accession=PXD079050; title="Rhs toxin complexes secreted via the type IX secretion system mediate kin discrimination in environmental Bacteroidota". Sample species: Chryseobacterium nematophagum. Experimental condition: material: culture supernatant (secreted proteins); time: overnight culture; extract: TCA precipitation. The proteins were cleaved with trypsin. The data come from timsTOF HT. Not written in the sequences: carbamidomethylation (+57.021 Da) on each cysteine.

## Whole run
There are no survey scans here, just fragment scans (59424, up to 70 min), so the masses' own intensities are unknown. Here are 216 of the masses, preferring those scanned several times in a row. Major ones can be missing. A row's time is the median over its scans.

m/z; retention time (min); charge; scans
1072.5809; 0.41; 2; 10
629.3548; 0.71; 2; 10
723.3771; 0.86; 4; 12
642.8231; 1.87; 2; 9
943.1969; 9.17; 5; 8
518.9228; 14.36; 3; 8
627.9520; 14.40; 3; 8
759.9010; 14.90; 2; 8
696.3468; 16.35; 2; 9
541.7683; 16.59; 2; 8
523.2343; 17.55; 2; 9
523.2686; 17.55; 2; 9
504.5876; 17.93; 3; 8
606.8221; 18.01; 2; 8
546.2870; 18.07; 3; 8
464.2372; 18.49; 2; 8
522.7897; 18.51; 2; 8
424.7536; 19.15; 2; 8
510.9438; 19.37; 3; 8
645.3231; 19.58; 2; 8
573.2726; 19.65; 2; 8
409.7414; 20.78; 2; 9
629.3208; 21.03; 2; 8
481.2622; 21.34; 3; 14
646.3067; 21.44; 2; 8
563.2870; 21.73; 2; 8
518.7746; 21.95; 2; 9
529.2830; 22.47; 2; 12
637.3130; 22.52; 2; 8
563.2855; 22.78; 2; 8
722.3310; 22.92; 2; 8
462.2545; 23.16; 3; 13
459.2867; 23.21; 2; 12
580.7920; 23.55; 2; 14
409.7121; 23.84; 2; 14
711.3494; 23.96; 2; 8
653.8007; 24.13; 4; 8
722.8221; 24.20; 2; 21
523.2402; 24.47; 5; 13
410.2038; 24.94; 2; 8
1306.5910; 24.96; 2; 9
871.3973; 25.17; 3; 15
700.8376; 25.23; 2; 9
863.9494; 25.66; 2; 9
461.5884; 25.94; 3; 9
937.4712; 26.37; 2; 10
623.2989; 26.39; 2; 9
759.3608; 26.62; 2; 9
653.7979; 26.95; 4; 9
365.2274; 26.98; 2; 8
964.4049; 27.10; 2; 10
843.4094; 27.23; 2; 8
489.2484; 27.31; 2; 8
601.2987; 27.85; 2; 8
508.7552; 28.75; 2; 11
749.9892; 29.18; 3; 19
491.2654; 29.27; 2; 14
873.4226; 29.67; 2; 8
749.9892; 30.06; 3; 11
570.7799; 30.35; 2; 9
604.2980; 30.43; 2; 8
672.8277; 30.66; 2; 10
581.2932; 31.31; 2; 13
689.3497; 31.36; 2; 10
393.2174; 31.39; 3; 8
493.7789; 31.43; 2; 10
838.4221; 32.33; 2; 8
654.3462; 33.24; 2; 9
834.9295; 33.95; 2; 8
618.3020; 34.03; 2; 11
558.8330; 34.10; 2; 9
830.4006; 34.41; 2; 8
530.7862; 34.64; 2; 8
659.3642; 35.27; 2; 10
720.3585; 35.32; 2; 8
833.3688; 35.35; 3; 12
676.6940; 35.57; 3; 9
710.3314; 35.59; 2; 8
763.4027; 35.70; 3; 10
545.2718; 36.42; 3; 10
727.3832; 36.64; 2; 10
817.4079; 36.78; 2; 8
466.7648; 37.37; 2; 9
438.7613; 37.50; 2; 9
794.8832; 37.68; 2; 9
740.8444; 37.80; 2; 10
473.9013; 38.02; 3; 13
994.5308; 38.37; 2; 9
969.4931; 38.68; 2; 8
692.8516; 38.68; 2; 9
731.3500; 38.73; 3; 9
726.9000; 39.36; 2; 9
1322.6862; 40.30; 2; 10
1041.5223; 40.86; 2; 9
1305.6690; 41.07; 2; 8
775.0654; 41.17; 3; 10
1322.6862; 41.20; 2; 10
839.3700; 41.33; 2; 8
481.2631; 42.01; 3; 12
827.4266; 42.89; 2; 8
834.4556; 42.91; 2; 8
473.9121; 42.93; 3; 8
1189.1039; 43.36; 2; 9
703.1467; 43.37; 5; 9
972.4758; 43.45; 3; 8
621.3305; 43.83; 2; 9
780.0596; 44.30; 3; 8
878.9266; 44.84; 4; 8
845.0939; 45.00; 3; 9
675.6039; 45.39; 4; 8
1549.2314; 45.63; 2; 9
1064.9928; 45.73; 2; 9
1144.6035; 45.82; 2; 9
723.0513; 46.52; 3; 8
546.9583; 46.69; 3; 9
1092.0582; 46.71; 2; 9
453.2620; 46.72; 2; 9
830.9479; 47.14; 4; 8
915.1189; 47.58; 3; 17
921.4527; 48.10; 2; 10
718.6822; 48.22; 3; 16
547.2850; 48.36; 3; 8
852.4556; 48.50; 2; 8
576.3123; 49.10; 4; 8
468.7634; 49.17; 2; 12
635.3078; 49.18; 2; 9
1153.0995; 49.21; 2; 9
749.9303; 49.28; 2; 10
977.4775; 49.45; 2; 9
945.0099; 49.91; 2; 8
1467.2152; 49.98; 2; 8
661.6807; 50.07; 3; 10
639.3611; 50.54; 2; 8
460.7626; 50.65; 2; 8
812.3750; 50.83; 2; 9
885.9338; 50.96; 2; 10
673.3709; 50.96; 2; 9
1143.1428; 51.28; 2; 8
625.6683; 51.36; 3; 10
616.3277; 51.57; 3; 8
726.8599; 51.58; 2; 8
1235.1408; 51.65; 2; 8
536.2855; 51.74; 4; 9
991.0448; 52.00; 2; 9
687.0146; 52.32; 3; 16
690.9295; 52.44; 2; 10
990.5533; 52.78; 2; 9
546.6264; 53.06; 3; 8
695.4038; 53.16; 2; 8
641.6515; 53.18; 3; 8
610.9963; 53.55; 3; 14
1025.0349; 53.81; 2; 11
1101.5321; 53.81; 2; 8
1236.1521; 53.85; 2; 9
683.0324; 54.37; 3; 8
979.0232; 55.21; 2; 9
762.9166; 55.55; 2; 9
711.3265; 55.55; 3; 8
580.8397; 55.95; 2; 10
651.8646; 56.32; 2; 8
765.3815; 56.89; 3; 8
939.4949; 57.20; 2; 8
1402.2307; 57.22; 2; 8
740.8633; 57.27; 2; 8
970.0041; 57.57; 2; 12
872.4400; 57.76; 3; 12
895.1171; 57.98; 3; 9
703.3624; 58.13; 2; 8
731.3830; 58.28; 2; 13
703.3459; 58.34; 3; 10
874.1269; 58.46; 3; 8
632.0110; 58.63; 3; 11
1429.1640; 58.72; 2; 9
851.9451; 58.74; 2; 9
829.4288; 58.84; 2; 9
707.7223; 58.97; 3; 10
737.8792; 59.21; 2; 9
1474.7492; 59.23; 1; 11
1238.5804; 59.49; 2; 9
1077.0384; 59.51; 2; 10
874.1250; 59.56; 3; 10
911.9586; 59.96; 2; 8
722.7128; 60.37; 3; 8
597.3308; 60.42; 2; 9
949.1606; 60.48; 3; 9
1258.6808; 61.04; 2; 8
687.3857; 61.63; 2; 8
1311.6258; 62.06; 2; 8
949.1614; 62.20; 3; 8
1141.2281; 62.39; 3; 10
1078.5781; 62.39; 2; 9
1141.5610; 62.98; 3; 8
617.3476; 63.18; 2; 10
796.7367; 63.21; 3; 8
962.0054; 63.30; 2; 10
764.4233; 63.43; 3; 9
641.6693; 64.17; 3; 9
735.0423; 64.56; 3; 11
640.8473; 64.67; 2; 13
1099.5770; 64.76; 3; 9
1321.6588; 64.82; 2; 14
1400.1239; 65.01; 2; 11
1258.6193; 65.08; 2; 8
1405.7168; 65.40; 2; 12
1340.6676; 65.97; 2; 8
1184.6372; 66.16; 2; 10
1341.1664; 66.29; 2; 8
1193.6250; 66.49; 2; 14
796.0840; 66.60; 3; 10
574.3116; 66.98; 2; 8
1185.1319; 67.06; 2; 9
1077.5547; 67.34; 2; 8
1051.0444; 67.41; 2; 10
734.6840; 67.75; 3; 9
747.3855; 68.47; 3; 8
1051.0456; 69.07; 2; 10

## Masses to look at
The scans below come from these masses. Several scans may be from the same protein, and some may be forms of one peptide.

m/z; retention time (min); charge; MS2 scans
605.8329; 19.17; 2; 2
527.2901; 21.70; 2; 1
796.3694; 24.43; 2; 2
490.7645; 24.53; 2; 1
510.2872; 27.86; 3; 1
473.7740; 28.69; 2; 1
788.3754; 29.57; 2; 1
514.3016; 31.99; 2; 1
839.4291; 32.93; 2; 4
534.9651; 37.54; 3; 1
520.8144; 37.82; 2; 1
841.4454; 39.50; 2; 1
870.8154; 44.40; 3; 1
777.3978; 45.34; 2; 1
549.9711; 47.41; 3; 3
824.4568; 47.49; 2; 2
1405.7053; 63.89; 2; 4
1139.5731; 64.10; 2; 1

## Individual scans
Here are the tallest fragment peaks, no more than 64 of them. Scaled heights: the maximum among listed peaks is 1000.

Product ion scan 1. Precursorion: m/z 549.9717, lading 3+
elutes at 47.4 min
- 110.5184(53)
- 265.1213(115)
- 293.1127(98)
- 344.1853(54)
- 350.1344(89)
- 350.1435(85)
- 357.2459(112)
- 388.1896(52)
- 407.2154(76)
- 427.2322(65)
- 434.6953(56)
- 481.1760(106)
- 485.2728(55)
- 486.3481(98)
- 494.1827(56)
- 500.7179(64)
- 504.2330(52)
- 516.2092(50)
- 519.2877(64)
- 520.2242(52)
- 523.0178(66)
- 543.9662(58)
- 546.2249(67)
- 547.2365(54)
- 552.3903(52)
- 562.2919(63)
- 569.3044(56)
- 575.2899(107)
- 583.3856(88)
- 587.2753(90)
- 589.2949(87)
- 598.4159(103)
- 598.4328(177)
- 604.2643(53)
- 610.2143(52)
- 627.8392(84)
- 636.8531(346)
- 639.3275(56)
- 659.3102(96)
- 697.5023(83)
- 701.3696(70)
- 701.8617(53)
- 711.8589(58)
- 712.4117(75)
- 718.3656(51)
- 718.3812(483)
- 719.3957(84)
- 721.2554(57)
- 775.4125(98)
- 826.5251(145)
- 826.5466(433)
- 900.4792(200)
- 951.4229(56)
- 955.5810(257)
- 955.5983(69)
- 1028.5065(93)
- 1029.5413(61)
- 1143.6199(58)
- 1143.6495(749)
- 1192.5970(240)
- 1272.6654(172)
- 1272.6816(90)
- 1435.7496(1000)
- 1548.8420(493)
Sequence: VLYEGMEEVLKLPK (confidence 0.99)
From: N5-carboxyaminoimidazole ribonucleotide synthase (purK, A0A3M7LAE3)
What each peak is:
- 110.5184(53) none
- 265.1213(115) int(YE-CO)
- 293.1127(98) int(YE)
- 344.1853(54) none
- 350.1344(89) int(YEG)
- 350.1435(85) none
- 357.2459(112) y3
- 388.1896(52) none
- 407.2154(76) none
- 427.2322(65) none
- 434.6953(56) none
- 481.1760(106) int(YEGM)
- 485.2728(55) none
- 486.3481(98) none
- 494.1827(56) none
- 500.7179(64) none
- 504.2330(52) none
- 516.2092(50) none
- 519.2877(64) none
- 520.2242(52) none
- 523.0178(66) none
- 543.9662(58) p-H2O 3+
- 546.2249(67) none
- 547.2365(54) none
- 552.3903(52) none
- 562.2919(63) b5
- 569.3044(56) none
- 575.2899(107) none
- 583.3856(88) none
- 587.2753(90) none
- 589.2949(87) none
- 598.4159(103) none
- 598.4328(177) y5
- 604.2643(53) none
- 610.2143(52) none
- 627.8392(84) y11-H2O 2+
- 636.8531(346) y11 2+
- 639.3275(56) none
- 659.3102(96) none
- 697.5023(83) y6
- 701.3696(70) none
- 701.8617(53) none
- 711.8589(58) none
- 712.4117(75) none
- 718.3656(51) none
- 718.3812(483) y12 2+
- 719.3957(84) none
- 721.2554(57) none
- 775.4125(98) none
- 826.5251(145) none
- 826.5466(433) y7
- 900.4792(200) none
- 951.4229(56) b8
- 955.5810(257) y8
- 955.5983(69) none
- 1028.5065(93) none
- 1029.5413(61) none
- 1143.6199(58) none
- 1143.6495(749) y10
- 1192.5970(240) none
- 1272.6654(172) none
- 1272.6816(90) y11
- 1435.7496(1000) y12
- 1548.8420(493) y13

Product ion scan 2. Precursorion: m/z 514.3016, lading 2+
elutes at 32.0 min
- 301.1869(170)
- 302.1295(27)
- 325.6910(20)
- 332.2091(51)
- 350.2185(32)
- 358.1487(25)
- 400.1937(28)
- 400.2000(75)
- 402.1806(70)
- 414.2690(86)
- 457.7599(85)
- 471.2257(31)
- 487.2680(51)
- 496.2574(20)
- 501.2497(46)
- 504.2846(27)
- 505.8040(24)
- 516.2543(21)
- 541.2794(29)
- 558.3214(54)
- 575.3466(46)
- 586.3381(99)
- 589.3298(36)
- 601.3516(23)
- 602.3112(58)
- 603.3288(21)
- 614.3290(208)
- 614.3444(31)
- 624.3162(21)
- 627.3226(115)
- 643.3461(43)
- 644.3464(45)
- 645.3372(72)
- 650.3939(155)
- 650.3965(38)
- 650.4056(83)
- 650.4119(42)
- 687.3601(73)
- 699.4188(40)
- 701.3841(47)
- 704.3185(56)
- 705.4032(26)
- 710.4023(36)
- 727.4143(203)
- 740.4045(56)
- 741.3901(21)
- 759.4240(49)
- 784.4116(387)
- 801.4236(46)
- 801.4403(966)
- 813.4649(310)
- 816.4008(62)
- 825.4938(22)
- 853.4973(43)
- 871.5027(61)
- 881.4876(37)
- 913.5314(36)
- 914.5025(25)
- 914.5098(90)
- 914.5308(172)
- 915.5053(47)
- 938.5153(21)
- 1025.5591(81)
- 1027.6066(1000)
Sequence: not identified

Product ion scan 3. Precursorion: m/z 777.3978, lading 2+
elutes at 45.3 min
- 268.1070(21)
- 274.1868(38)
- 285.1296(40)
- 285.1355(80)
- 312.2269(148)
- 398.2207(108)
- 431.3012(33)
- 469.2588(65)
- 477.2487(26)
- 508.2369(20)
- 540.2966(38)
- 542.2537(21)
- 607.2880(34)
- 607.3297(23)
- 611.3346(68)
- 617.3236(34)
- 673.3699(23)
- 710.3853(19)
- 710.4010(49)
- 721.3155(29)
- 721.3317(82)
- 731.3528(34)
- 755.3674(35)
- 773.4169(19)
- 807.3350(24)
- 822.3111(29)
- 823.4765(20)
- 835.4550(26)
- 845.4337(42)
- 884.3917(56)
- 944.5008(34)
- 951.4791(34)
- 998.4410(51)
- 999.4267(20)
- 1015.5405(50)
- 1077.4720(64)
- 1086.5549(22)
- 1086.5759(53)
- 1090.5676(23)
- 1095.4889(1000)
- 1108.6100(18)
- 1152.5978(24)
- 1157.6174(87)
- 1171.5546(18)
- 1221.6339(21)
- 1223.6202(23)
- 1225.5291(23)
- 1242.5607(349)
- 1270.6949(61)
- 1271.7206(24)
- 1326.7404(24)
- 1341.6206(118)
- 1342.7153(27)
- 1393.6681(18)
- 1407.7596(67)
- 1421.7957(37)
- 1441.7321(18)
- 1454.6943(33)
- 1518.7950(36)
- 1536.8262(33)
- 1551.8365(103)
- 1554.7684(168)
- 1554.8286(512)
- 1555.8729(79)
Sequence: VIVFPNYNMSDVR (confidence 0.99)
From: Bacterial surface antigen (D15) domain-containing protein (D1632_16890, A0A3M7L708)
What each peak is:
- 268.1070(21) none
- 274.1868(38) y2
- 285.1296(40) none
- 285.1355(80) none
- 312.2269(148) b3
- 398.2207(108) none
- 431.3012(33) none
- 469.2588(65) none
- 477.2487(26) none
- 508.2369(20) none
- 540.2966(38) none
- 542.2537(21) none
- 607.2880(34) y5
- 607.3297(23) none
- 611.3346(68) none
- 617.3236(34) none
- 673.3699(23) none
- 710.3853(19) none
- 710.4010(49) none
- 721.3155(29) none
- 721.3317(82) y6
- 731.3528(34) none
- 755.3674(35) none
- 773.4169(19) none
- 807.3350(24) none
- 822.3111(29) none
- 823.4765(20) none
- 835.4550(26) none
- 845.4337(42) none
- 884.3917(56) y7
- 944.5008(34) none
- 951.4791(34) none
- 998.4410(51) y8
- 999.4267(20) none
- 1015.5405(50) none
- 1077.4720(64) y9-H2O
- 1086.5549(22) none
- 1086.5759(53) none
- 1090.5676(23) none
- 1095.4889(1000) y9
- 1108.6100(18) none
- 1152.5978(24) none
- 1157.6174(87) none
- 1171.5546(18) none
- 1221.6339(21) none
- 1223.6202(23) none
- 1225.5291(23) y10-NH3
- 1242.5607(349) y10
- 1270.6949(61) none
- 1271.7206(24) none
- 1326.7404(24) none
- 1341.6206(118) y11
- 1342.7153(27) none
- 1393.6681(18) none
- 1407.7596(67) none
- 1421.7957(37) none
- 1441.7321(18) none
- 1454.6943(33) y12
- 1518.7950(36) none
- 1536.8262(33) none
- 1551.8365(103) none
- 1554.7684(168) none
- 1554.8286(512) none
- 1555.8729(79) none

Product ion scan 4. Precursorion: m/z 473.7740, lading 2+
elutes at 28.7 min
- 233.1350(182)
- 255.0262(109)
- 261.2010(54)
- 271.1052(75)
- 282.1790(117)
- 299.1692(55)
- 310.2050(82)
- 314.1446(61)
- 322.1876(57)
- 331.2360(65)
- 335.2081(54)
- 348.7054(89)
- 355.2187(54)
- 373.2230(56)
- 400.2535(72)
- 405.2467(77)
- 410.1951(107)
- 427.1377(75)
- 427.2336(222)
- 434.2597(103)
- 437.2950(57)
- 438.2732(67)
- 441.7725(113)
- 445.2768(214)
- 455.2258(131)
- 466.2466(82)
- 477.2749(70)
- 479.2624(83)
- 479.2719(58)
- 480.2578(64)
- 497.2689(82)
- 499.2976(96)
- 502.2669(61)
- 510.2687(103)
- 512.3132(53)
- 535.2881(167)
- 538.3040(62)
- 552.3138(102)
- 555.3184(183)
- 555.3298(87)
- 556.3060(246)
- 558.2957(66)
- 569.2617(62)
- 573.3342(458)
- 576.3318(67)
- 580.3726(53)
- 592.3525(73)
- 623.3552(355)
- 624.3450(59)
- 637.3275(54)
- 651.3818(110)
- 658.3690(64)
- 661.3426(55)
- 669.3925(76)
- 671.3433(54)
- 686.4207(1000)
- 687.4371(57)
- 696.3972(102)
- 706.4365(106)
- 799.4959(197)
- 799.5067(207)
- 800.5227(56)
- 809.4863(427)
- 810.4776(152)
Sequence: M(ox)LIQNALK (confidence 0.99)
From: N5-carboxyaminoimidazole ribonucleotide synthase (purK, A0A3M7LAE3)
What each peak is:
- 233.1350(182) a2
- 255.0262(109) none
- 261.2010(54) none
- 271.1052(75) none
- 282.1790(117) none
- 299.1692(55) int(NAL)
- 310.2050(82) none
- 314.1446(61) int(QNA)
- 322.1876(57) none
- 331.2360(65) y3
- 335.2081(54) none
- 348.7054(89) none
- 355.2187(54) none
- 373.2230(56) none
- 400.2535(72) y7 2+
- 405.2467(77) none
- 410.1951(107) none
- 427.1377(75) none
- 427.2336(222) none
- 434.2597(103) none
- 437.2950(57) none
- 438.2732(67) b4-CH4SO
- 441.7725(113) p-CH4SO 2+
- 445.2768(214) y4
- 455.2258(131) none
- 466.2466(82) none
- 477.2749(70) none
- 479.2624(83) none
- 479.2719(58) none
- 480.2578(64) none
- 497.2689(82) none
- 499.2976(96) none
- 502.2669(61) b4
- 510.2687(103) none
- 512.3132(53) none
- 535.2881(167) none
- 538.3040(62) none
- 552.3138(102) b5-CH4SO
- 555.3184(183) none
- 555.3298(87) none
- 556.3060(246) y5-NH3
- 558.2957(66) none
- 569.2617(62) none
- 573.3342(458) y5
- 576.3318(67) none
- 580.3726(53) none
- 592.3525(73) none
- 623.3552(355) b6-CH4SO
- 624.3450(59) none
- 637.3275(54) none
- 651.3818(110) none
- 658.3690(64) none
- 661.3426(55) none
- 669.3925(76) y6-NH3
- 671.3433(54) none
- 686.4207(1000) y6
- 687.4371(57) none
- 696.3972(102) none
- 706.4365(106) none
- 799.4959(197) none
- 799.5067(207) y7
- 800.5227(56) none
- 809.4863(427) none
- 810.4776(152) none

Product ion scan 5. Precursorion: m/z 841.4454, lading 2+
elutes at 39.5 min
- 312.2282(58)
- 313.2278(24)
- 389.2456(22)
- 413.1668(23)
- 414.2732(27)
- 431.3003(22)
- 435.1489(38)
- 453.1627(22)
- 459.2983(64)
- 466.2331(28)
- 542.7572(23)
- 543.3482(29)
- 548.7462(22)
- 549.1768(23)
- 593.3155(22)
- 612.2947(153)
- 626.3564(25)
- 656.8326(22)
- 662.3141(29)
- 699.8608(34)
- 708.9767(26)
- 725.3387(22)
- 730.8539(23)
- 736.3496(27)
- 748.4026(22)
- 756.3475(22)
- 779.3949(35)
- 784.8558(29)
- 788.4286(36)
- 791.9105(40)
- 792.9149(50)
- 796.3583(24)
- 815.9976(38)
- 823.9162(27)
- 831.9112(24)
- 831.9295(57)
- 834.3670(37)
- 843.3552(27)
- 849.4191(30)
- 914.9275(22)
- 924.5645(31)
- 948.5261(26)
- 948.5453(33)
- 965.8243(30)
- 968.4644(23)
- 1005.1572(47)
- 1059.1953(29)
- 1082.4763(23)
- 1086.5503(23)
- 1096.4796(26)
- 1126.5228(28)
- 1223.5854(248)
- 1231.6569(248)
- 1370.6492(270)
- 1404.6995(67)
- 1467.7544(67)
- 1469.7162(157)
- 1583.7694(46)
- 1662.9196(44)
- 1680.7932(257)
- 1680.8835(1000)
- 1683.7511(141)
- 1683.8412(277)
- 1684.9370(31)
Against scan 3, this peptide measures about 128.10 Da heavier. Recurring here: that scan's b3. Shifted by that mass: scan 3's y6 to 849.4191 (y7 here), y8 to 1126.5228 (y9 here), y9 to 1223.5854 (y10 here), y10 to 1370.6492 (y11 here), y11 to 1469.7162 (y12 here).
Sequence: VIVFPNYNMSDVRK (confidence 0.90)
From: Bacterial surface antigen (D15) domain-containing protein (D1632_16890, A0A3M7L708)
What each peak is:
- 312.2282(58) b3
- 313.2278(24) none
- 389.2456(22) none
- 413.1668(23) none
- 414.2732(27) none
- 431.3003(22) a4
- 435.1489(38) none
- 453.1627(22) none
- 459.2983(64) b4
- 466.2331(28) none
- 542.7572(23) none
- 543.3482(29) none
- 548.7462(22) none
- 549.1768(23) none
- 593.3155(22) none
- 612.2947(153) y10 2+
- 626.3564(25) none
- 656.8326(22) none
- 662.3141(29) none
- 699.8608(34) none
- 708.9767(26) none
- 725.3387(22) none
- 730.8539(23) none
- 736.3496(27) none
- 748.4026(22) none
- 756.3475(22) none
- 779.3949(35) none
- 784.8558(29) none
- 788.4286(36) none
- 791.9105(40) y13 2+
- 792.9149(50) none
- 796.3583(24) none
- 815.9976(38) none
- 823.9162(27) none
- 831.9112(24) none
- 831.9295(57) none
- 834.3670(37) none
- 843.3552(27) none
- 849.4191(30) y7
- 914.9275(22) none
- 924.5645(31) none
- 948.5261(26) none
- 948.5453(33) none
- 965.8243(30) none
- 968.4644(23) none
- 1005.1572(47) none
- 1059.1953(29) none
- 1082.4763(23) none
- 1086.5503(23) none
- 1096.4796(26) none
- 1126.5228(28) y9
- 1223.5854(248) y10
- 1231.6569(248) none
- 1370.6492(270) y11
- 1404.6995(67) none
- 1467.7544(67) none
- 1469.7162(157) y12
- 1583.7694(46) none
- 1662.9196(44) none
- 1680.7932(257) none
- 1680.8835(1000) none
- 1683.7511(141) none
- 1683.8412(277) none
- 1684.9370(31) none

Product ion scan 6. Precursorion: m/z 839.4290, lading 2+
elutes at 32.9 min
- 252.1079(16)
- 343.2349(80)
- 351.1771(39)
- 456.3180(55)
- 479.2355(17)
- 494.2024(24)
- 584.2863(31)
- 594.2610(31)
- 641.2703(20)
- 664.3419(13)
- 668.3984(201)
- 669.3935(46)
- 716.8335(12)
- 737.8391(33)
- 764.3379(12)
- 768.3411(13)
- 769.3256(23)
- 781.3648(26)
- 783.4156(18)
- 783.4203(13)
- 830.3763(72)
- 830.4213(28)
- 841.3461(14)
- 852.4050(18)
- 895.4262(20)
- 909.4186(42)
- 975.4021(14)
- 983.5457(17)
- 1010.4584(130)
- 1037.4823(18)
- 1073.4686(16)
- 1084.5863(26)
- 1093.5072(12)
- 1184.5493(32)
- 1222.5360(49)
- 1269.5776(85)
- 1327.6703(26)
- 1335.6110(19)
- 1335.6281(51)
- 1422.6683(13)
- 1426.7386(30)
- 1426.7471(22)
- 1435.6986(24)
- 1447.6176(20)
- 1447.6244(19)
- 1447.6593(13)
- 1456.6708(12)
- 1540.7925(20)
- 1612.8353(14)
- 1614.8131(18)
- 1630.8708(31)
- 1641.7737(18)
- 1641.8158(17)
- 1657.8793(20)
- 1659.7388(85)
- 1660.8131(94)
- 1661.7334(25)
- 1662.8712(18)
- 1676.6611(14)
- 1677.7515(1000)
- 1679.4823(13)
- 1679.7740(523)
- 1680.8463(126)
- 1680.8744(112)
Sequence: HNVGADTSLDPDIPVK (confidence 0.99)
From: Uncharacterized protein (D1632_12220, A0A3M7L6N7)
What each peak is:
- 252.1079(16) b2
- 343.2349(80) y3
- 351.1771(39) b3
- 456.3180(55) y4
- 479.2355(17) b5
- 494.2024(24) none
- 584.2863(31) none
- 594.2610(31) b6
- 641.2703(20) none
- 664.3419(13) y13 2+
- 668.3984(201) y6
- 669.3935(46) none
- 716.8335(12) b14 2+
- 737.8391(33) none
- 764.3379(12) b8-H2O
- 768.3411(13) none
- 769.3256(23) none
- 781.3648(26) none
- 783.4156(18) none
- 783.4203(13) y7
- 830.3763(72) none
- 830.4213(28) p-H2O 2+
- 841.3461(14) none
- 852.4050(18) none
- 895.4262(20) b9
- 909.4186(42) none
- 975.4021(14) none
- 983.5457(17) y9
- 1010.4584(130) b10
- 1037.4823(18) none
- 1073.4686(16) none
- 1084.5863(26) y10
- 1093.5072(12) none
- 1184.5493(32) none
- 1222.5360(49) b12
- 1269.5776(85) none
- 1327.6703(26) y13
- 1335.6110(19) b13
- 1335.6281(51) none
- 1422.6683(13) none
- 1426.7386(30) y14
- 1426.7471(22) none
- 1435.6986(24) none
- 1447.6176(20) none
- 1447.6244(19) none
- 1447.6593(13) none
- 1456.6708(12) none
- 1540.7925(20) y15
- 1612.8353(14) none
- 1614.8131(18) none
- 1630.8708(31) none
- 1641.7737(18) none
- 1641.8158(17) none
- 1657.8793(20) none
- 1659.7388(85) none
- 1660.8131(94) none
- 1661.7334(25) none
- 1662.8712(18) none
- 1676.6611(14) none
- 1677.7515(1000) none
- 1679.4823(13) none
- 1679.7740(523) none
- 1680.8463(126) none
- 1680.8744(112) none

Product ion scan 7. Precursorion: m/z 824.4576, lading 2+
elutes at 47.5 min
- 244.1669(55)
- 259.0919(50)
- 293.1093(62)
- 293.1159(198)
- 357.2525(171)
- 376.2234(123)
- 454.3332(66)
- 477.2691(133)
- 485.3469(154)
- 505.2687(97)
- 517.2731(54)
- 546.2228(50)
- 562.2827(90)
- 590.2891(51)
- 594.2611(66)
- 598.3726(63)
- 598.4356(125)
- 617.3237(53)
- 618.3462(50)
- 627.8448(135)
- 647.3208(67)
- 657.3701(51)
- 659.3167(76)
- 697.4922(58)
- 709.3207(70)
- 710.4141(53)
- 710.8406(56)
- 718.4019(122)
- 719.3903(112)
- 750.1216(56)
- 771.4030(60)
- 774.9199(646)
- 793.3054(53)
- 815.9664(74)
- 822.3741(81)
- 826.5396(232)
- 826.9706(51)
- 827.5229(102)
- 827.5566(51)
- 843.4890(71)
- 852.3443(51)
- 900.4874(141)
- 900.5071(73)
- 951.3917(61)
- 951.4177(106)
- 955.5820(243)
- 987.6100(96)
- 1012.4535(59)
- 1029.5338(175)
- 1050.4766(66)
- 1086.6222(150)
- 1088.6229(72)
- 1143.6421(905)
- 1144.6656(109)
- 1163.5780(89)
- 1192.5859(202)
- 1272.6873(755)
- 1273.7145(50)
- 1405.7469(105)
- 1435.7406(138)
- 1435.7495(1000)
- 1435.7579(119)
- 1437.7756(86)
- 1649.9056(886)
The same neutral mass as scan 1, at another charge and at about the same time. The peaks in common include that scan's y3, y5, y6, y7, y8, y10, y11 and y12.
Sequence: VLYEGMEEVLKLPK (confidence 0.99)
From: N5-carboxyaminoimidazole ribonucleotide synthase (purK, A0A3M7LAE3)
What each peak is:
- 244.1669(55) y2
- 259.0919(50) int(EE)
- 293.1093(62) none
- 293.1159(198) int(YE)
- 357.2525(171) y3
- 376.2234(123) b3
- 454.3332(66) none
- 477.2691(133) a4
- 485.3469(154) y4
- 505.2687(97) b4
- 517.2731(54) none
- 546.2228(50) none
- 562.2827(90) b5
- 590.2891(51) none
- 594.2611(66) none
- 598.3726(63) none
- 598.4356(125) y5
- 617.3237(53) none
- 618.3462(50) none
- 627.8448(135) y11-H2O 2+
- 647.3208(67) none
- 657.3701(51) none
- 659.3167(76) none
- 697.4922(58) y6
- 709.3207(70) none
- 710.4141(53) none
- 710.8406(56) none
- 718.4019(122) none
- 719.3903(112) none
- 750.1216(56) none
- 771.4030(60) none
- 774.9199(646) y13 2+
- 793.3054(53) none
- 815.9664(74) none
- 822.3741(81) b7
- 826.5396(232) y7
- 826.9706(51) none
- 827.5229(102) none
- 827.5566(51) none
- 843.4890(71) none
- 852.3443(51) none
- 900.4874(141) none
- 900.5071(73) none
- 951.3917(61) none
- 951.4177(106) b8
- 955.5820(243) y8
- 987.6100(96) none
- 1012.4535(59) none
- 1029.5338(175) none
- 1050.4766(66) b9
- 1086.6222(150) y9
- 1088.6229(72) none
- 1143.6421(905) y10
- 1144.6656(109) none
- 1163.5780(89) b10
- 1192.5859(202) none
- 1272.6873(755) y11
- 1273.7145(50) none
- 1405.7469(105) none
- 1435.7406(138) none
- 1435.7495(1000) y12
- 1435.7579(119) none
- 1437.7756(86) none
- 1649.9056(886) none

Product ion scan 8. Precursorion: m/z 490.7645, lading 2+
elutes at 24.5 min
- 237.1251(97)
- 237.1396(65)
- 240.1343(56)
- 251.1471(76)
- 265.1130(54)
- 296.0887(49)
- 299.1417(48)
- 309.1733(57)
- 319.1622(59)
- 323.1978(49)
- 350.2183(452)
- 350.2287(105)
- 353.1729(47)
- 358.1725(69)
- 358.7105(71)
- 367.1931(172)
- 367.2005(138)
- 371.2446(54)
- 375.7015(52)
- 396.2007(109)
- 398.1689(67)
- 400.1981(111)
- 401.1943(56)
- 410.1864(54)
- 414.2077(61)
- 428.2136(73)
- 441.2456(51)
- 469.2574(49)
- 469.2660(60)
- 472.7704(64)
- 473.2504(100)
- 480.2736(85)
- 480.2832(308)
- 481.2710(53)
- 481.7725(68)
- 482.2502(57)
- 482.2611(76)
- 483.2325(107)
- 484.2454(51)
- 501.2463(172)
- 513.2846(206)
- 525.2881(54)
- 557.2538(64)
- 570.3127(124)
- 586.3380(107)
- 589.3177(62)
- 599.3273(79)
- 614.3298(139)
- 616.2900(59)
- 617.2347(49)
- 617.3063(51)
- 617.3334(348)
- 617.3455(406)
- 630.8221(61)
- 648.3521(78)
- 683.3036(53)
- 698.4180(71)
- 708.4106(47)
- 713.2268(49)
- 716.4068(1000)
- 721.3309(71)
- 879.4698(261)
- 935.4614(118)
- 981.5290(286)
Sequence: TYVHLYGK (confidence 0.99)
From: N5-carboxyaminoimidazole ribonucleotide synthase (purK, A0A3M7LAE3)
What each peak is:
- 237.1251(97) a2
- 237.1396(65) none
- 240.1343(56) none
- 251.1471(76) none
- 265.1130(54) b2
- 296.0887(49) none
- 299.1417(48) none
- 309.1733(57) y5 2+
- 319.1622(59) none
- 323.1978(49) none
- 350.2183(452) int(VHL)
- 350.2287(105) none
- 353.1729(47) none
- 358.1725(69) none
- 358.7105(71) y6 2+
- 367.1931(172) none
- 367.2005(138) y3
- 371.2446(54) none
- 375.7015(52) none
- 396.2007(109) none
- 398.1689(67) none
- 400.1981(111) int(YVH)
- 401.1943(56) none
- 410.1864(54) none
- 414.2077(61) none
- 428.2136(73) none
- 441.2456(51) none
- 469.2574(49) none
- 469.2660(60) none
- 472.7704(64) none
- 473.2504(100) a4
- 480.2736(85) none
- 480.2832(308) y4
- 481.2710(53) none
- 481.7725(68) none
- 482.2502(57) p-NH3 2+
- 482.2611(76) none
- 483.2325(107) b4-H2O
- 484.2454(51) none
- 501.2463(172) b4
- 513.2846(206) int(YVHL)
- 525.2881(54) none
- 557.2538(64) none
- 570.3127(124) none
- 586.3380(107) a5
- 589.3177(62) none
- 599.3273(79) none
- 614.3298(139) b5
- 616.2900(59) none
- 617.2347(49) none
- 617.3063(51) none
- 617.3334(348) none
- 617.3455(406) y5
- 630.8221(61) none
- 648.3521(78) none
- 683.3036(53) none
- 698.4180(71) none
- 708.4106(47) none
- 713.2268(49) none
- 716.4068(1000) y6
- 721.3309(71) none
- 879.4698(261) y7
- 935.4614(118) none
- 981.5290(286) none

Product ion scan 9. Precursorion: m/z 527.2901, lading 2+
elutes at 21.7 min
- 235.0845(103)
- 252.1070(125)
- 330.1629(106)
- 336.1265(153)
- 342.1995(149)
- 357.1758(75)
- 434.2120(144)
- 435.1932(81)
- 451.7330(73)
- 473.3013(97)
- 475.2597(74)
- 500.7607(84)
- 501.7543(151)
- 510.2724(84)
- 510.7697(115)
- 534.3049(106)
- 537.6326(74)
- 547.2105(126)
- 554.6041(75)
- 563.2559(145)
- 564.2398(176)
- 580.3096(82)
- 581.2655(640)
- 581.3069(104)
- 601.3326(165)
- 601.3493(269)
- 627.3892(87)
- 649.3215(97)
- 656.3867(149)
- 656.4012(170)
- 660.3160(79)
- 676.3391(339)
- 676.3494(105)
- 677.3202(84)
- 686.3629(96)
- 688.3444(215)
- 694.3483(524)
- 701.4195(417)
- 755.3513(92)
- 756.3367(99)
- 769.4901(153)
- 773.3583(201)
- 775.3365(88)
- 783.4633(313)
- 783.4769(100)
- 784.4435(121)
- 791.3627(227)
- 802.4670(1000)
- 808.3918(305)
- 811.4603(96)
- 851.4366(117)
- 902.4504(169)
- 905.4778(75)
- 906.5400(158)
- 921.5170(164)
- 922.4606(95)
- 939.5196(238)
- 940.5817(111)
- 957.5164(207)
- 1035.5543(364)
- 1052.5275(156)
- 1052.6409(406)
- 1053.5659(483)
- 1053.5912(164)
Sequence: NHTVELNVK (confidence 0.99)
From: Bacterial surface antigen (D15) domain-containing protein (D1632_16890, A0A3M7L708)
What each peak is:
- 235.0845(103) b2-NH3
- 252.1070(125) b2
- 330.1629(106) int(TVE)
- 336.1265(153) b3-NH3
- 342.1995(149) int(VEL)
- 357.1758(75) int(ELN)
- 434.2120(144) b4-H2O
- 435.1932(81) b4-NH3
- 451.7330(73) none
- 473.3013(97) y4
- 475.2597(74) none
- 500.7607(84) none
- 501.7543(151) none
- 510.2724(84) none
- 510.7697(115) none
- 534.3049(106) none
- 537.6326(74) none
- 547.2105(126) none
- 554.6041(75) none
- 563.2559(145) b5-H2O
- 564.2398(176) b5-NH3
- 580.3096(82) none
- 581.2655(640) b5
- 581.3069(104) none
- 601.3326(165) none
- 601.3493(269) none
- 627.3892(87) none
- 649.3215(97) none
- 656.3867(149) none
- 656.4012(170) none
- 660.3160(79) none
- 676.3391(339) b6-H2O
- 676.3494(105) none
- 677.3202(84) b6-NH3
- 686.3629(96) none
- 688.3444(215) none
- 694.3483(524) b6
- 701.4195(417) y6
- 755.3513(92) none
- 756.3367(99) none
- 769.4901(153) none
- 773.3583(201) none
- 775.3365(88) none
- 783.4633(313) none
- 783.4769(100) none
- 784.4435(121) y7-H2O
- 791.3627(227) b7-NH3
- 802.4670(1000) y7
- 808.3918(305) b7
- 811.4603(96) none
- 851.4366(117) none
- 902.4504(169) none
- 905.4778(75) none
- 906.5400(158) none
- 921.5170(164) y8-H2O
- 922.4606(95) none
- 939.5196(238) y8
- 940.5817(111) none
- 957.5164(207) none
- 1035.5543(364) none
- 1052.5275(156) none
- 1052.6409(406) none
- 1053.5659(483) p
- 1053.5912(164) none

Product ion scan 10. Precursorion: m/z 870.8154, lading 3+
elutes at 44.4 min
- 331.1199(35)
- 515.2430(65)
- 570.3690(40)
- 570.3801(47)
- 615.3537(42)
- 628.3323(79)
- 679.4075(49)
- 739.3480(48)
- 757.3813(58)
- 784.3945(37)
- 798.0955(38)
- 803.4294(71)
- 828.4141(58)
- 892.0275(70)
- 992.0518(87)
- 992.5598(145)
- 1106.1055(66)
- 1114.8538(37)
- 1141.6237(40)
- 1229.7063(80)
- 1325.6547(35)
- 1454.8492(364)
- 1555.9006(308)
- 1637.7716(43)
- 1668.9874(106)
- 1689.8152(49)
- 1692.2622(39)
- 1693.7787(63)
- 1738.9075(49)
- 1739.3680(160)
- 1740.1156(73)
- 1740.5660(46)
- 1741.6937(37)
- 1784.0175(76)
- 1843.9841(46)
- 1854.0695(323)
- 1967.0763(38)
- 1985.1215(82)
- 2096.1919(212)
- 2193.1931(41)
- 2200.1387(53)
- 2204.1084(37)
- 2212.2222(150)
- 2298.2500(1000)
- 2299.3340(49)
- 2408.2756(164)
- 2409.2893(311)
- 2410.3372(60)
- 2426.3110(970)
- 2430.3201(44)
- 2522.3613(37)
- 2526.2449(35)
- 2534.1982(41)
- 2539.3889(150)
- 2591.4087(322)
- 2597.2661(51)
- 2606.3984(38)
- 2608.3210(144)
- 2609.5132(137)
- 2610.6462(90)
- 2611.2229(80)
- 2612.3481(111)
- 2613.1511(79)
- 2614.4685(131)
Sequence: ALQSDLEANLTPKPNSTFLGLRPK (confidence 0.99)
From: Bacterial surface antigen (D15) domain-containing protein (D1632_16890, A0A3M7L708)
What each peak is:
- 331.1199(35) none
- 515.2430(65) b5
- 570.3690(40) y5
- 570.3801(47) none
- 615.3537(42) y11 2+
- 628.3323(79) b6
- 679.4075(49) y12 2+
- 739.3480(48) none
- 757.3813(58) b7
- 784.3945(37) none
- 798.0955(38) none
- 803.4294(71) none
- 828.4141(58) b8
- 892.0275(70) y16 2+
- 992.0518(87) y18 2+
- 992.5598(145) y18 2+ M+1
- 1106.1055(66) b21 2+
- 1114.8538(37) none
- 1141.6237(40) none
- 1229.7063(80) y11
- 1325.6547(35) none
- 1454.8492(364) y13
- 1555.9006(308) y14
- 1637.7716(43) none
- 1668.9874(106) y15
- 1689.8152(49) none
- 1692.2622(39) none
- 1693.7787(63) none
- 1738.9075(49) none
- 1739.3680(160) none
- 1740.1156(73) none
- 1740.5660(46) none
- 1741.6937(37) none
- 1784.0175(76) none
- 1843.9841(46) none
- 1854.0695(323) y17
- 1967.0763(38) none
- 1985.1215(82) none
- 2096.1919(212) y19
- 2193.1931(41) b21-H2O
- 2200.1387(53) none
- 2204.1084(37) none
- 2212.2222(150) none
- 2298.2500(1000) y21
- 2299.3340(49) none
- 2408.2756(164) y22-H2O
- 2409.2893(311) y22-NH3
- 2410.3372(60) none
- 2426.3110(970) y22
- 2430.3201(44) none
- 2522.3613(37) y23-NH3
- 2526.2449(35) none
- 2534.1982(41) none
- 2539.3889(150) y23
- 2591.4087(322) none
- 2597.2661(51) none
- 2606.3984(38) none
- 2608.3210(144) none
- 2609.5132(137) none
- 2610.6462(90) none
- 2611.2229(80) none
- 2612.3481(111) none
- 2613.1511(79) none
- 2614.4685(131) none

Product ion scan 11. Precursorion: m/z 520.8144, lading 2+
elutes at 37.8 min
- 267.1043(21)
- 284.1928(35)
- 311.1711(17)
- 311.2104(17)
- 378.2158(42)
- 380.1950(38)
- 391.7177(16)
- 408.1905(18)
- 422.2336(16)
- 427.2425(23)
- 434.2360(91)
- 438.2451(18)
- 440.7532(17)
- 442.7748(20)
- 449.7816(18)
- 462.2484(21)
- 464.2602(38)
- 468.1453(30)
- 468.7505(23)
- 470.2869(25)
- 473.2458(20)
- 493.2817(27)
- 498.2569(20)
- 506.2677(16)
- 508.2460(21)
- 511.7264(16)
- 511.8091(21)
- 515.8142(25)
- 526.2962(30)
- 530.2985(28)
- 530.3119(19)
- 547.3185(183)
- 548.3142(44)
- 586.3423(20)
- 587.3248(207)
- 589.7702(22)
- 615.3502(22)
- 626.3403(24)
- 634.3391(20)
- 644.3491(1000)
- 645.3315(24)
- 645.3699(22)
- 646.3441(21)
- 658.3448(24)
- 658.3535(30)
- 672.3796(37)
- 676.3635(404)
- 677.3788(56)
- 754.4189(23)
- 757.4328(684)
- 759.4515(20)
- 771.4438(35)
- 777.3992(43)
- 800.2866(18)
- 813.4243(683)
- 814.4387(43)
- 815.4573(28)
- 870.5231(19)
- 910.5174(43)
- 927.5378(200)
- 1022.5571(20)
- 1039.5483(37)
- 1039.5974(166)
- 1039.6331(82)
Sequence: IGILGGGQLGR (confidence 0.99)
From: N5-carboxyaminoimidazole ribonucleotide synthase (purK, A0A3M7LAE3)
What each peak is:
- 267.1043(21) none
- 284.1928(35) b3
- 311.1711(17) none
- 311.2104(17) none
- 378.2158(42) none
- 380.1950(38) none
- 391.7177(16) none
- 408.1905(18) none
- 422.2336(16) none
- 427.2425(23) y9-NH3 2+
- 434.2360(91) none
- 438.2451(18) none
- 440.7532(17) none
- 442.7748(20) none
- 449.7816(18) none
- 462.2484(21) none
- 464.2602(38) none
- 468.1453(30) none
- 468.7505(23) none
- 470.2869(25) none
- 473.2458(20) none
- 493.2817(27) none
- 498.2569(20) none
- 506.2677(16) none
- 508.2460(21) none
- 511.7264(16) none
- 511.8091(21) p-H2O 2+
- 515.8142(25) none
- 526.2962(30) none
- 530.2985(28) y5
- 530.3119(19) none
- 547.3185(183) none
- 548.3142(44) none
- 586.3423(20) none
- 587.3248(207) y6
- 589.7702(22) none
- 615.3502(22) none
- 626.3403(24) none
- 634.3391(20) none
- 644.3491(1000) y7
- 645.3315(24) none
- 645.3699(22) none
- 646.3441(21) none
- 658.3448(24) none
- 658.3535(30) none
- 672.3796(37) none
- 676.3635(404) none
- 677.3788(56) none
- 754.4189(23) none
- 757.4328(684) y8
- 759.4515(20) none
- 771.4438(35) none
- 777.3992(43) none
- 800.2866(18) none
- 813.4243(683) none
- 814.4387(43) none
- 815.4573(28) none
- 870.5231(19) y9
- 910.5174(43) y10-NH3
- 927.5378(200) y10
- 1022.5571(20) none
- 1039.5483(37) none
- 1039.5974(166) none
- 1039.6331(82) none

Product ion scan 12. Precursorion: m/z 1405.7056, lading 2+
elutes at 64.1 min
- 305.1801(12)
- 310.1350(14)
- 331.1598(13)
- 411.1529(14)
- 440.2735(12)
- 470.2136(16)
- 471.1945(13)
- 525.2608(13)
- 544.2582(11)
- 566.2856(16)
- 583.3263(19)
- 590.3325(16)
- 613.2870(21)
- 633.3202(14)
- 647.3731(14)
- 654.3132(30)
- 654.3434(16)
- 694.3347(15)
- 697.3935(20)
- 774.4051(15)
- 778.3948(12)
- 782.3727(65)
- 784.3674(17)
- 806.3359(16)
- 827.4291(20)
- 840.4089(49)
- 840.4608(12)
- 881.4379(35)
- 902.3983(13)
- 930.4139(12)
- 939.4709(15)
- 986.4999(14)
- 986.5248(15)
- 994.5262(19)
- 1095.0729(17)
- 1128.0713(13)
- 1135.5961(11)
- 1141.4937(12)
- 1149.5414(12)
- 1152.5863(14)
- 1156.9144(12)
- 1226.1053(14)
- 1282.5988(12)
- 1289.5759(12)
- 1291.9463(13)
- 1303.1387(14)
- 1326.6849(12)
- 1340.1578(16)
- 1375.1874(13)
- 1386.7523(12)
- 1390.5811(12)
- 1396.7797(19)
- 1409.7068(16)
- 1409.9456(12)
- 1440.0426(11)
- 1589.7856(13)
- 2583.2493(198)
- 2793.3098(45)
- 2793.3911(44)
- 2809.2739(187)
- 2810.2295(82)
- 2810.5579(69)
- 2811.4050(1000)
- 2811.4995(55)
Sequence: NLPLADTDPLTYSGMLNLVGAEGYTGK (confidence 0.90)
From: N5-carboxyaminoimidazole ribonucleotide synthase (purK, A0A3M7LAE3)
What each peak is:
- 305.1801(12) y3
- 310.1350(14) none
- 331.1598(13) none
- 411.1529(14) none
- 440.2735(12) none
- 470.2136(16) none
- 471.1945(13) none
- 525.2608(13) y5
- 544.2582(11) none
- 566.2856(16) none
- 583.3263(19) none
- 590.3325(16) none
- 613.2870(21) none
- 633.3202(14) none
- 647.3731(14) none
- 654.3132(30) y6
- 654.3434(16) none
- 694.3347(15) none
- 697.3935(20) none
- 774.4051(15) none
- 778.3948(12) none
- 782.3727(65) y8
- 784.3674(17) none
- 806.3359(16) none
- 827.4291(20) none
- 840.4089(49) b8
- 840.4608(12) none
- 881.4379(35) y9
- 902.3983(13) none
- 930.4139(12) none
- 939.4709(15) none
- 986.4999(14) none
- 986.5248(15) none
- 994.5262(19) y10
- 1095.0729(17) none
- 1128.0713(13) none
- 1135.5961(11) none
- 1141.4937(12) none
- 1149.5414(12) none
- 1152.5863(14) none
- 1156.9144(12) none
- 1226.1053(14) none
- 1282.5988(12) none
- 1289.5759(12) none
- 1291.9463(13) none
- 1303.1387(14) none
- 1326.6849(12) none
- 1340.1578(16) y26-NH3 2+
- 1375.1874(13) none
- 1386.7523(12) none
- 1390.5811(12) none
- 1396.7797(19) none
- 1409.7068(16) y14
- 1409.9456(12) none
- 1440.0426(11) none
- 1589.7856(13) none
- 2583.2493(198) y25
- 2793.3098(45) none
- 2793.3911(44) none
- 2809.2739(187) none
- 2810.2295(82) none
- 2810.5579(69) none
- 2811.4050(1000) none
- 2811.4995(55) none

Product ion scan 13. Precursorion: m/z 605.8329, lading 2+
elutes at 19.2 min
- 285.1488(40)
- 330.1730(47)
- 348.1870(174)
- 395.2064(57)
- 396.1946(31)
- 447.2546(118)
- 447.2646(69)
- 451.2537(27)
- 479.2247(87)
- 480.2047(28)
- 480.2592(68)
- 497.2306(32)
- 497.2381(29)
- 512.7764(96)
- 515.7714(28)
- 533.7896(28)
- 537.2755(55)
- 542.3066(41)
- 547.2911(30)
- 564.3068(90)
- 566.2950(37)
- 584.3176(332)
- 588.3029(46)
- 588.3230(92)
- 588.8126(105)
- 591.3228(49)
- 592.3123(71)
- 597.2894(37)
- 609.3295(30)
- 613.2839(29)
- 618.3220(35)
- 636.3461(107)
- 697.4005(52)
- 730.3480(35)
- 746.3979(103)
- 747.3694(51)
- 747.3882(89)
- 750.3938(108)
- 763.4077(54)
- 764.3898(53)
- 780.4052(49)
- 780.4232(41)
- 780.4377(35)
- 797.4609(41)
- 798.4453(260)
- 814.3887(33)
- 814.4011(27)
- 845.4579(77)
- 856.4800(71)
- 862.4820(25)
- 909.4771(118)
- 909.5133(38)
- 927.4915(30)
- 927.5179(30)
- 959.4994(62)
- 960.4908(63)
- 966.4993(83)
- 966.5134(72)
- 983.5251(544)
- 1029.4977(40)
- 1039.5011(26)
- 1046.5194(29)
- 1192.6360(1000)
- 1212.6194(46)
Sequence: QVGQTIHVNSK (confidence 0.99)
From: Uncharacterized protein (D1632_12220, A0A3M7L6N7)
What each peak is:
- 285.1488(40) none
- 330.1730(47) y3-H2O
- 348.1870(174) y3
- 395.2064(57) b4-H2O
- 396.1946(31) none
- 447.2546(118) y4
- 447.2646(69) none
- 451.2537(27) none
- 479.2247(87) none
- 480.2047(28) none
- 480.2592(68) b9-H2O 2+
- 497.2306(32) none
- 497.2381(29) b5-NH3
- 512.7764(96) none
- 515.7714(28) none
- 533.7896(28) none
- 537.2755(55) none
- 542.3066(41) none
- 547.2911(30) none
- 564.3068(90) none
- 566.2950(37) none
- 584.3176(332) y5
- 588.3029(46) none
- 588.3230(92) none
- 588.8126(105) none
- 591.3228(49) none
- 592.3123(71) none
- 597.2894(37) none
- 609.3295(30) b6-H2O
- 613.2839(29) none
- 618.3220(35) none
- 636.3461(107) none
- 697.4005(52) y6
- 730.3480(35) none
- 746.3979(103) b7-H2O
- 747.3694(51) b7-NH3
- 747.3882(89) none
- 750.3938(108) none
- 763.4077(54) none
- 764.3898(53) none
- 780.4052(49) none
- 780.4232(41) none
- 780.4377(35) y7-H2O
- 797.4609(41) none
- 798.4453(260) y7
- 814.3887(33) none
- 814.4011(27) none
- 845.4579(77) b8-H2O
- 856.4800(71) none
- 862.4820(25) none
- 909.4771(118) y8-NH3
- 909.5133(38) none
- 927.4915(30) none
- 927.5179(30) none
- 959.4994(62) b9-H2O
- 960.4908(63) b9-NH3
- 966.4993(83) y9-NH3
- 966.5134(72) none
- 983.5251(544) y9
- 1029.4977(40) none
- 1039.5011(26) none
- 1046.5194(29) none
- 1192.6360(1000) none
- 1212.6194(46) none

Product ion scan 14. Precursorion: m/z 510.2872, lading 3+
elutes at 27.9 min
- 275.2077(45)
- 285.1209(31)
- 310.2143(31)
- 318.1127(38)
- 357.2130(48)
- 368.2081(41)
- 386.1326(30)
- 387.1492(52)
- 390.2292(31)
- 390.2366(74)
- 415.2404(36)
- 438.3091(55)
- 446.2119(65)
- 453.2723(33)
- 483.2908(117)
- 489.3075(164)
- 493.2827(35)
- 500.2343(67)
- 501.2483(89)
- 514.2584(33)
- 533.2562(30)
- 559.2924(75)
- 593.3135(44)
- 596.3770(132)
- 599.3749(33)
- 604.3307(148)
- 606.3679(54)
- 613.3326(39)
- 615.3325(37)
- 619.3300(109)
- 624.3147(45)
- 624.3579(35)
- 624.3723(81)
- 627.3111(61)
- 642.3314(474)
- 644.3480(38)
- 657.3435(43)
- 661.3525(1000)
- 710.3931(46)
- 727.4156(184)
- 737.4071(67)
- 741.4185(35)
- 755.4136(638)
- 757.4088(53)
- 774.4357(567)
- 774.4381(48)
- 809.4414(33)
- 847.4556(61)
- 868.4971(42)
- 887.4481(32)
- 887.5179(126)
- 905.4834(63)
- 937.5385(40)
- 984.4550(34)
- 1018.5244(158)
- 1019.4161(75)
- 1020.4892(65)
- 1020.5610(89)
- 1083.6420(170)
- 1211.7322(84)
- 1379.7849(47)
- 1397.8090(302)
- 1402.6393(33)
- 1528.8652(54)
Sequence: MGEKPVLLGDVDKK (confidence 0.99)
From: Bacterial surface antigen (D15) domain-containing protein (D1632_16890, A0A3M7L708)
What each peak is:
- 275.2077(45) y2
- 285.1209(31) none
- 310.2143(31) int(PVL)
- 318.1127(38) b3
- 357.2130(48) none
- 368.2081(41) none
- 386.1326(30) none
- 387.1492(52) int(GDVD)
- 390.2292(31) none
- 390.2366(74) y3
- 415.2404(36) none
- 438.3091(55) int(KPVL)
- 446.2119(65) b4
- 453.2723(33) none
- 483.2908(117) none
- 489.3075(164) y4
- 493.2827(35) none
- 500.2343(67) none
- 501.2483(89) none
- 514.2584(33) none
- 533.2562(30) none
- 559.2924(75) none
- 593.3135(44) none
- 596.3770(132) none
- 599.3749(33) none
- 604.3307(148) y5
- 606.3679(54) y11 2+
- 613.3326(39) none
- 615.3325(37) none
- 619.3300(109) none
- 624.3147(45) b6-H2O
- 624.3579(35) none
- 624.3723(81) none
- 627.3111(61) none
- 642.3314(474) b6
- 644.3480(38) none
- 657.3435(43) none
- 661.3525(1000) y6
- 710.3931(46) none
- 727.4156(184) a7
- 737.4071(67) b7-H2O
- 741.4185(35) none
- 755.4136(638) b7
- 757.4088(53) y7-NH3
- 774.4357(567) y7
- 774.4381(48) none
- 809.4414(33) none
- 847.4556(61) none
- 868.4971(42) b8
- 887.4481(32) none
- 887.5179(126) y8
- 905.4834(63) none
- 937.5385(40) none
- 984.4550(34) none
- 1018.5244(158) none
- 1019.4161(75) none
- 1020.4892(65) none
- 1020.5610(89) none
- 1083.6420(170) y10
- 1211.7322(84) y11
- 1379.7849(47) y13-H2O
- 1397.8090(302) y13
- 1402.6393(33) none
- 1528.8652(54) none

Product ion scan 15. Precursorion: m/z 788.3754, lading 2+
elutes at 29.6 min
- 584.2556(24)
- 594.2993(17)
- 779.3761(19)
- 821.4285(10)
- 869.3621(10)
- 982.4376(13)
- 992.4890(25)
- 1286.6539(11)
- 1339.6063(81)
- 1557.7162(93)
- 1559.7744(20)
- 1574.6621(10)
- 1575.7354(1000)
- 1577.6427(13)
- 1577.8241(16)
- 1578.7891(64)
Sequence: HVTMDGNNLGFTGGR (confidence 0.90)
From: Uncharacterized protein (D1632_12220, A0A3M7L6N7)
What each peak is:
- 584.2556(24) b5
- 594.2993(17) y6
- 779.3761(19) p-H2O 2+
- 821.4285(10) y8
- 869.3621(10) b8
- 982.4376(13) b9
- 992.4890(25) y10
- 1286.6539(11) none
- 1339.6063(81) y13
- 1557.7162(93) none
- 1559.7744(20) none
- 1574.6621(10) none
- 1575.7354(1000) p
- 1577.6427(13) none
- 1577.8241(16) none
- 1578.7891(64) none

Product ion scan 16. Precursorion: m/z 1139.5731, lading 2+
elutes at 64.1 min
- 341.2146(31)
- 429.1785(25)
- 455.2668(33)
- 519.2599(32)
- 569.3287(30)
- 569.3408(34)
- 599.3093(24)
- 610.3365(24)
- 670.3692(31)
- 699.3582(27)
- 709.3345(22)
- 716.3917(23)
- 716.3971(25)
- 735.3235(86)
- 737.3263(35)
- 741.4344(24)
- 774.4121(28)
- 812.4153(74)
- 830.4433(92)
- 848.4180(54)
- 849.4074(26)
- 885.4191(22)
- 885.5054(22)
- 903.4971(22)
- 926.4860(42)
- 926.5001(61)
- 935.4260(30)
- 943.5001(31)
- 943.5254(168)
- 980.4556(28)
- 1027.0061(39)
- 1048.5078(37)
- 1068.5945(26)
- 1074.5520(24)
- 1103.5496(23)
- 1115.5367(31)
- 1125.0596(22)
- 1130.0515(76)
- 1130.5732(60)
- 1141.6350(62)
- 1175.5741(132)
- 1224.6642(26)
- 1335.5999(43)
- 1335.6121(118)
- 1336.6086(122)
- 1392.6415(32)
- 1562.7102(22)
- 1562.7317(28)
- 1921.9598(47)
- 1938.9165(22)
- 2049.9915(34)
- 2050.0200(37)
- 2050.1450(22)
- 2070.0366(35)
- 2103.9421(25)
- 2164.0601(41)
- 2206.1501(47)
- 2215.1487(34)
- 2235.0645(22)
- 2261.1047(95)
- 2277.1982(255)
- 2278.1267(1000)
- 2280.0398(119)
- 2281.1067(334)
Sequence: LNLLDFNICPVMITDDTQR (confidence 0.99)
From: N5-carboxyaminoimidazole ribonucleotide synthase (purK, A0A3M7LAE3)
What each peak is:
- 341.2146(31) b3
- 429.1785(25) none
- 455.2668(33) none
- 519.2599(32) y4
- 569.3287(30) b5
- 569.3408(34) none
- 599.3093(24) none
- 610.3365(24) none
- 670.3692(31) none
- 699.3582(27) b6-NH3
- 709.3345(22) none
- 716.3917(23) none
- 716.3971(25) b6
- 735.3235(86) y6
- 737.3263(35) none
- 741.4344(24) none
- 774.4121(28) none
- 812.4153(74) b7-H2O
- 830.4433(92) b7
- 848.4180(54) y7
- 849.4074(26) none
- 885.4191(22) none
- 885.5054(22) none
- 903.4971(22) none
- 926.4860(42) none
- 926.5001(61) b8-NH3
- 935.4260(30) none
- 943.5001(31) none
- 943.5254(168) b8
- 980.4556(28) none
- 1027.0061(39) none
- 1048.5078(37) none
- 1068.5945(26) none
- 1074.5520(24) none
- 1103.5496(23) b9
- 1115.5367(31) none
- 1125.0596(22) none
- 1130.0515(76) none
- 1130.5732(60) p-H2O 2+
- 1141.6350(62) none
- 1175.5741(132) y10
- 1224.6642(26) none
- 1335.5999(43) y11
- 1335.6121(118) none
- 1336.6086(122) none
- 1392.6415(32) none
- 1562.7102(22) none
- 1562.7317(28) y13
- 1921.9598(47) none
- 1938.9165(22) none
- 2049.9915(34) none
- 2050.0200(37) none
- 2050.1450(22) none
- 2070.0366(35) none
- 2103.9421(25) none
- 2164.0601(41) none
- 2206.1501(47) none
- 2215.1487(34) none
- 2235.0645(22) none
- 2261.1047(95) none
- 2277.1982(255) none
- 2278.1267(1000) p
- 2280.0398(119) none
- 2281.1067(334) none

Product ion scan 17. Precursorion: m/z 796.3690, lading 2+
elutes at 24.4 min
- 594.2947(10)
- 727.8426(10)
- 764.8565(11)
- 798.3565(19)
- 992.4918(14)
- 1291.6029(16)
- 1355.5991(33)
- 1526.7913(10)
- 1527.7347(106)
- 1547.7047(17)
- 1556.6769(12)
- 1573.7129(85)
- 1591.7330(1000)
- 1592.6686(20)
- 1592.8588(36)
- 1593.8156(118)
Against scan 15, the neutral mass is about 15.99 Da heavier. Recurring here: that scan's y6 and y10. Moved by the same mass: scan 15's y13 to 1355.5991.
Sequence: HVTM(ox)DGNNLGFTGGR (confidence 0.90)
From: Uncharacterized protein (D1632_12220, A0A3M7L6N7)
What each peak is:
- 594.2947(10) y6
- 727.8426(10) y14 2+
- 764.8565(11) none
- 798.3565(19) none
- 992.4918(14) y10
- 1291.6029(16) y13-CH4SO
- 1355.5991(33) y13
- 1526.7913(10) none
- 1527.7347(106) none
- 1547.7047(17) none
- 1556.6769(12) none
- 1573.7129(85) none
- 1591.7330(1000) p
- 1592.6686(20) none
- 1592.8588(36) none
- 1593.8156(118) none

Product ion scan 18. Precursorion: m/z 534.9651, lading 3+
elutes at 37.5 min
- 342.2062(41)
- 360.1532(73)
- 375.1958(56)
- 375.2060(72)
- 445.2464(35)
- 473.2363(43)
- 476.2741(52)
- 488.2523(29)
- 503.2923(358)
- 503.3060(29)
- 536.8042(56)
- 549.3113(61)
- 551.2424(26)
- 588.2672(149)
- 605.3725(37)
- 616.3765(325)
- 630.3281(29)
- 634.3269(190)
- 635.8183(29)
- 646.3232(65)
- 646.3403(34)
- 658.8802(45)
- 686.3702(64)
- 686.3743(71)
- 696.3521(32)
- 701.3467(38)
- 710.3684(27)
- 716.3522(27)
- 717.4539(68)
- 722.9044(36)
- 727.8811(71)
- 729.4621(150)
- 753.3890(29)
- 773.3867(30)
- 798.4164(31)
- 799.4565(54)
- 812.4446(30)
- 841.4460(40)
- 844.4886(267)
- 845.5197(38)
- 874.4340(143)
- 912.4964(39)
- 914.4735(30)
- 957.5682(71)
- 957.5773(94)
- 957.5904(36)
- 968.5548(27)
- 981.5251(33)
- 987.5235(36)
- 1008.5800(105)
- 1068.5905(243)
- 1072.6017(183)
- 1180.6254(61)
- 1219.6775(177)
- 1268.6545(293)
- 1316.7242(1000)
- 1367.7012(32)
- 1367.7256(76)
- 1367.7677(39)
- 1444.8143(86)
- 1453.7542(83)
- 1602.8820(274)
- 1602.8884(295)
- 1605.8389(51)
Sequence: TGKPFDLDIIKAER (confidence 0.99)
From: Bacterial surface antigen (D15) domain-containing protein (D1632_16890, A0A3M7L708)
What each peak is:
- 342.2062(41) none
- 360.1532(73) int(PFD)
- 375.1958(56) y3
- 375.2060(72) none
- 445.2464(35) none
- 473.2363(43) int(PFDL)
- 476.2741(52) none
- 488.2523(29) int(KPFD)
- 503.2923(358) y4
- 503.3060(29) none
- 536.8042(56) y9 2+
- 549.3113(61) none
- 551.2424(26) none
- 588.2672(149) int(PFDLD)
- 605.3725(37) none
- 616.3765(325) y5
- 630.3281(29) none
- 634.3269(190) none
- 635.8183(29) none
- 646.3232(65) b6
- 646.3403(34) none
- 658.8802(45) none
- 686.3702(64) none
- 686.3743(71) none
- 696.3521(32) none
- 701.3467(38) int(PFDLDI)
- 710.3684(27) none
- 716.3522(27) none
- 717.4539(68) none
- 722.9044(36) y12 2+
- 727.8811(71) none
- 729.4621(150) y6
- 753.3890(29) none
- 773.3867(30) none
- 798.4164(31) none
- 799.4565(54) none
- 812.4446(30) none
- 841.4460(40) none
- 844.4886(267) y7
- 845.5197(38) none
- 874.4340(143) b8
- 912.4964(39) none
- 914.4735(30) none
- 957.5682(71) y8
- 957.5773(94) none
- 957.5904(36) none
- 968.5548(27) none
- 981.5251(33) none
- 987.5235(36) b9
- 1008.5800(105) none
- 1068.5905(243) none
- 1072.6017(183) y9
- 1180.6254(61) none
- 1219.6775(177) y10
- 1268.6545(293) none
- 1316.7242(1000) y11
- 1367.7012(32) none
- 1367.7256(76) none
- 1367.7677(39) none
- 1444.8143(86) y12
- 1453.7542(83) none
- 1602.8820(274) none
- 1602.8884(295) p
- 1605.8389(51) none

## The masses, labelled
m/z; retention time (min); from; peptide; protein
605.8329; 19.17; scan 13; QVGQTIHVNSK; Uncharacterized protein (A0A3M7L6N7)
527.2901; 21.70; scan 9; NHTVELNVK; Bacterial surface antigen (D15) domain-containing protein (A0A3M7L708)
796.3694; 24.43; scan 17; HVTM(ox)DGNNLGFTGGR; Uncharacterized protein (A0A3M7L6N7)
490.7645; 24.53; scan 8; TYVHLYGK; purK
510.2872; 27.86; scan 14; MGEKPVLLGDVDKK; Bacterial surface antigen (D15) domain-containing protein (A0A3M7L708)
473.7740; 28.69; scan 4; M(ox)LIQNALK; purK
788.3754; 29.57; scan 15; HVTMDGNNLGFTGGR; Uncharacterized protein (A0A3M7L6N7)
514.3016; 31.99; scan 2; no label; -
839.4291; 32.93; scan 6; HNVGADTSLDPDIPVK; Uncharacterized protein (A0A3M7L6N7)
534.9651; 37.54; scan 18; TGKPFDLDIIKAER; Bacterial surface antigen (D15) domain-containing protein (A0A3M7L708)
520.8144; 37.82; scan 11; IGILGGGQLGR; purK
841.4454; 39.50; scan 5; VIVFPNYNMSDVRK; Bacterial surface antigen (D15) domain-containing protein (A0A3M7L708)
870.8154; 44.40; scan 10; ALQSDLEANLTPKPNSTFLGLRPK; Bacterial surface antigen (D15) domain-containing protein (A0A3M7L708)
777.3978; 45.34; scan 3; VIVFPNYNMSDVR; Bacterial surface antigen (D15) domain-containing protein (A0A3M7L708)
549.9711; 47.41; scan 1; VLYEGMEEVLKLPK; purK
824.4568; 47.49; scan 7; VLYEGMEEVLKLPK; purK
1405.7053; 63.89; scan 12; NLPLADTDPLTYSGMLNLVGAEGYTGK; purK
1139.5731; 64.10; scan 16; LNLLDFNICPVMITDDTQR; purK

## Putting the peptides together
- Scans 1, 4, 7, 8, 11, 12 and 16: 6 peptides of N5-carboxyaminoimidazole ribonucleotide synthase (purK, A0A3M7LAE3). These scans cover residues 3-21, 201-219 and 284-332 of its 371 residues.
- Scans 3, 5, 9, 10, 14 and 18: 6 peptides of Bacterial surface antigen (D15) domain-containing protein (D1632_16890, A0A3M7L708). These scans cover residues 56-79, 103-116, 188-201, 232-240 and 258-271 of its 775 residues.
- Scans 6, 13, 15 and 17: 3 peptides of Uncharacterized protein (D1632_12220, A0A3M7L6N7). These scans cover residues 85-95, 128-142 and 441-456 of its 621 residues.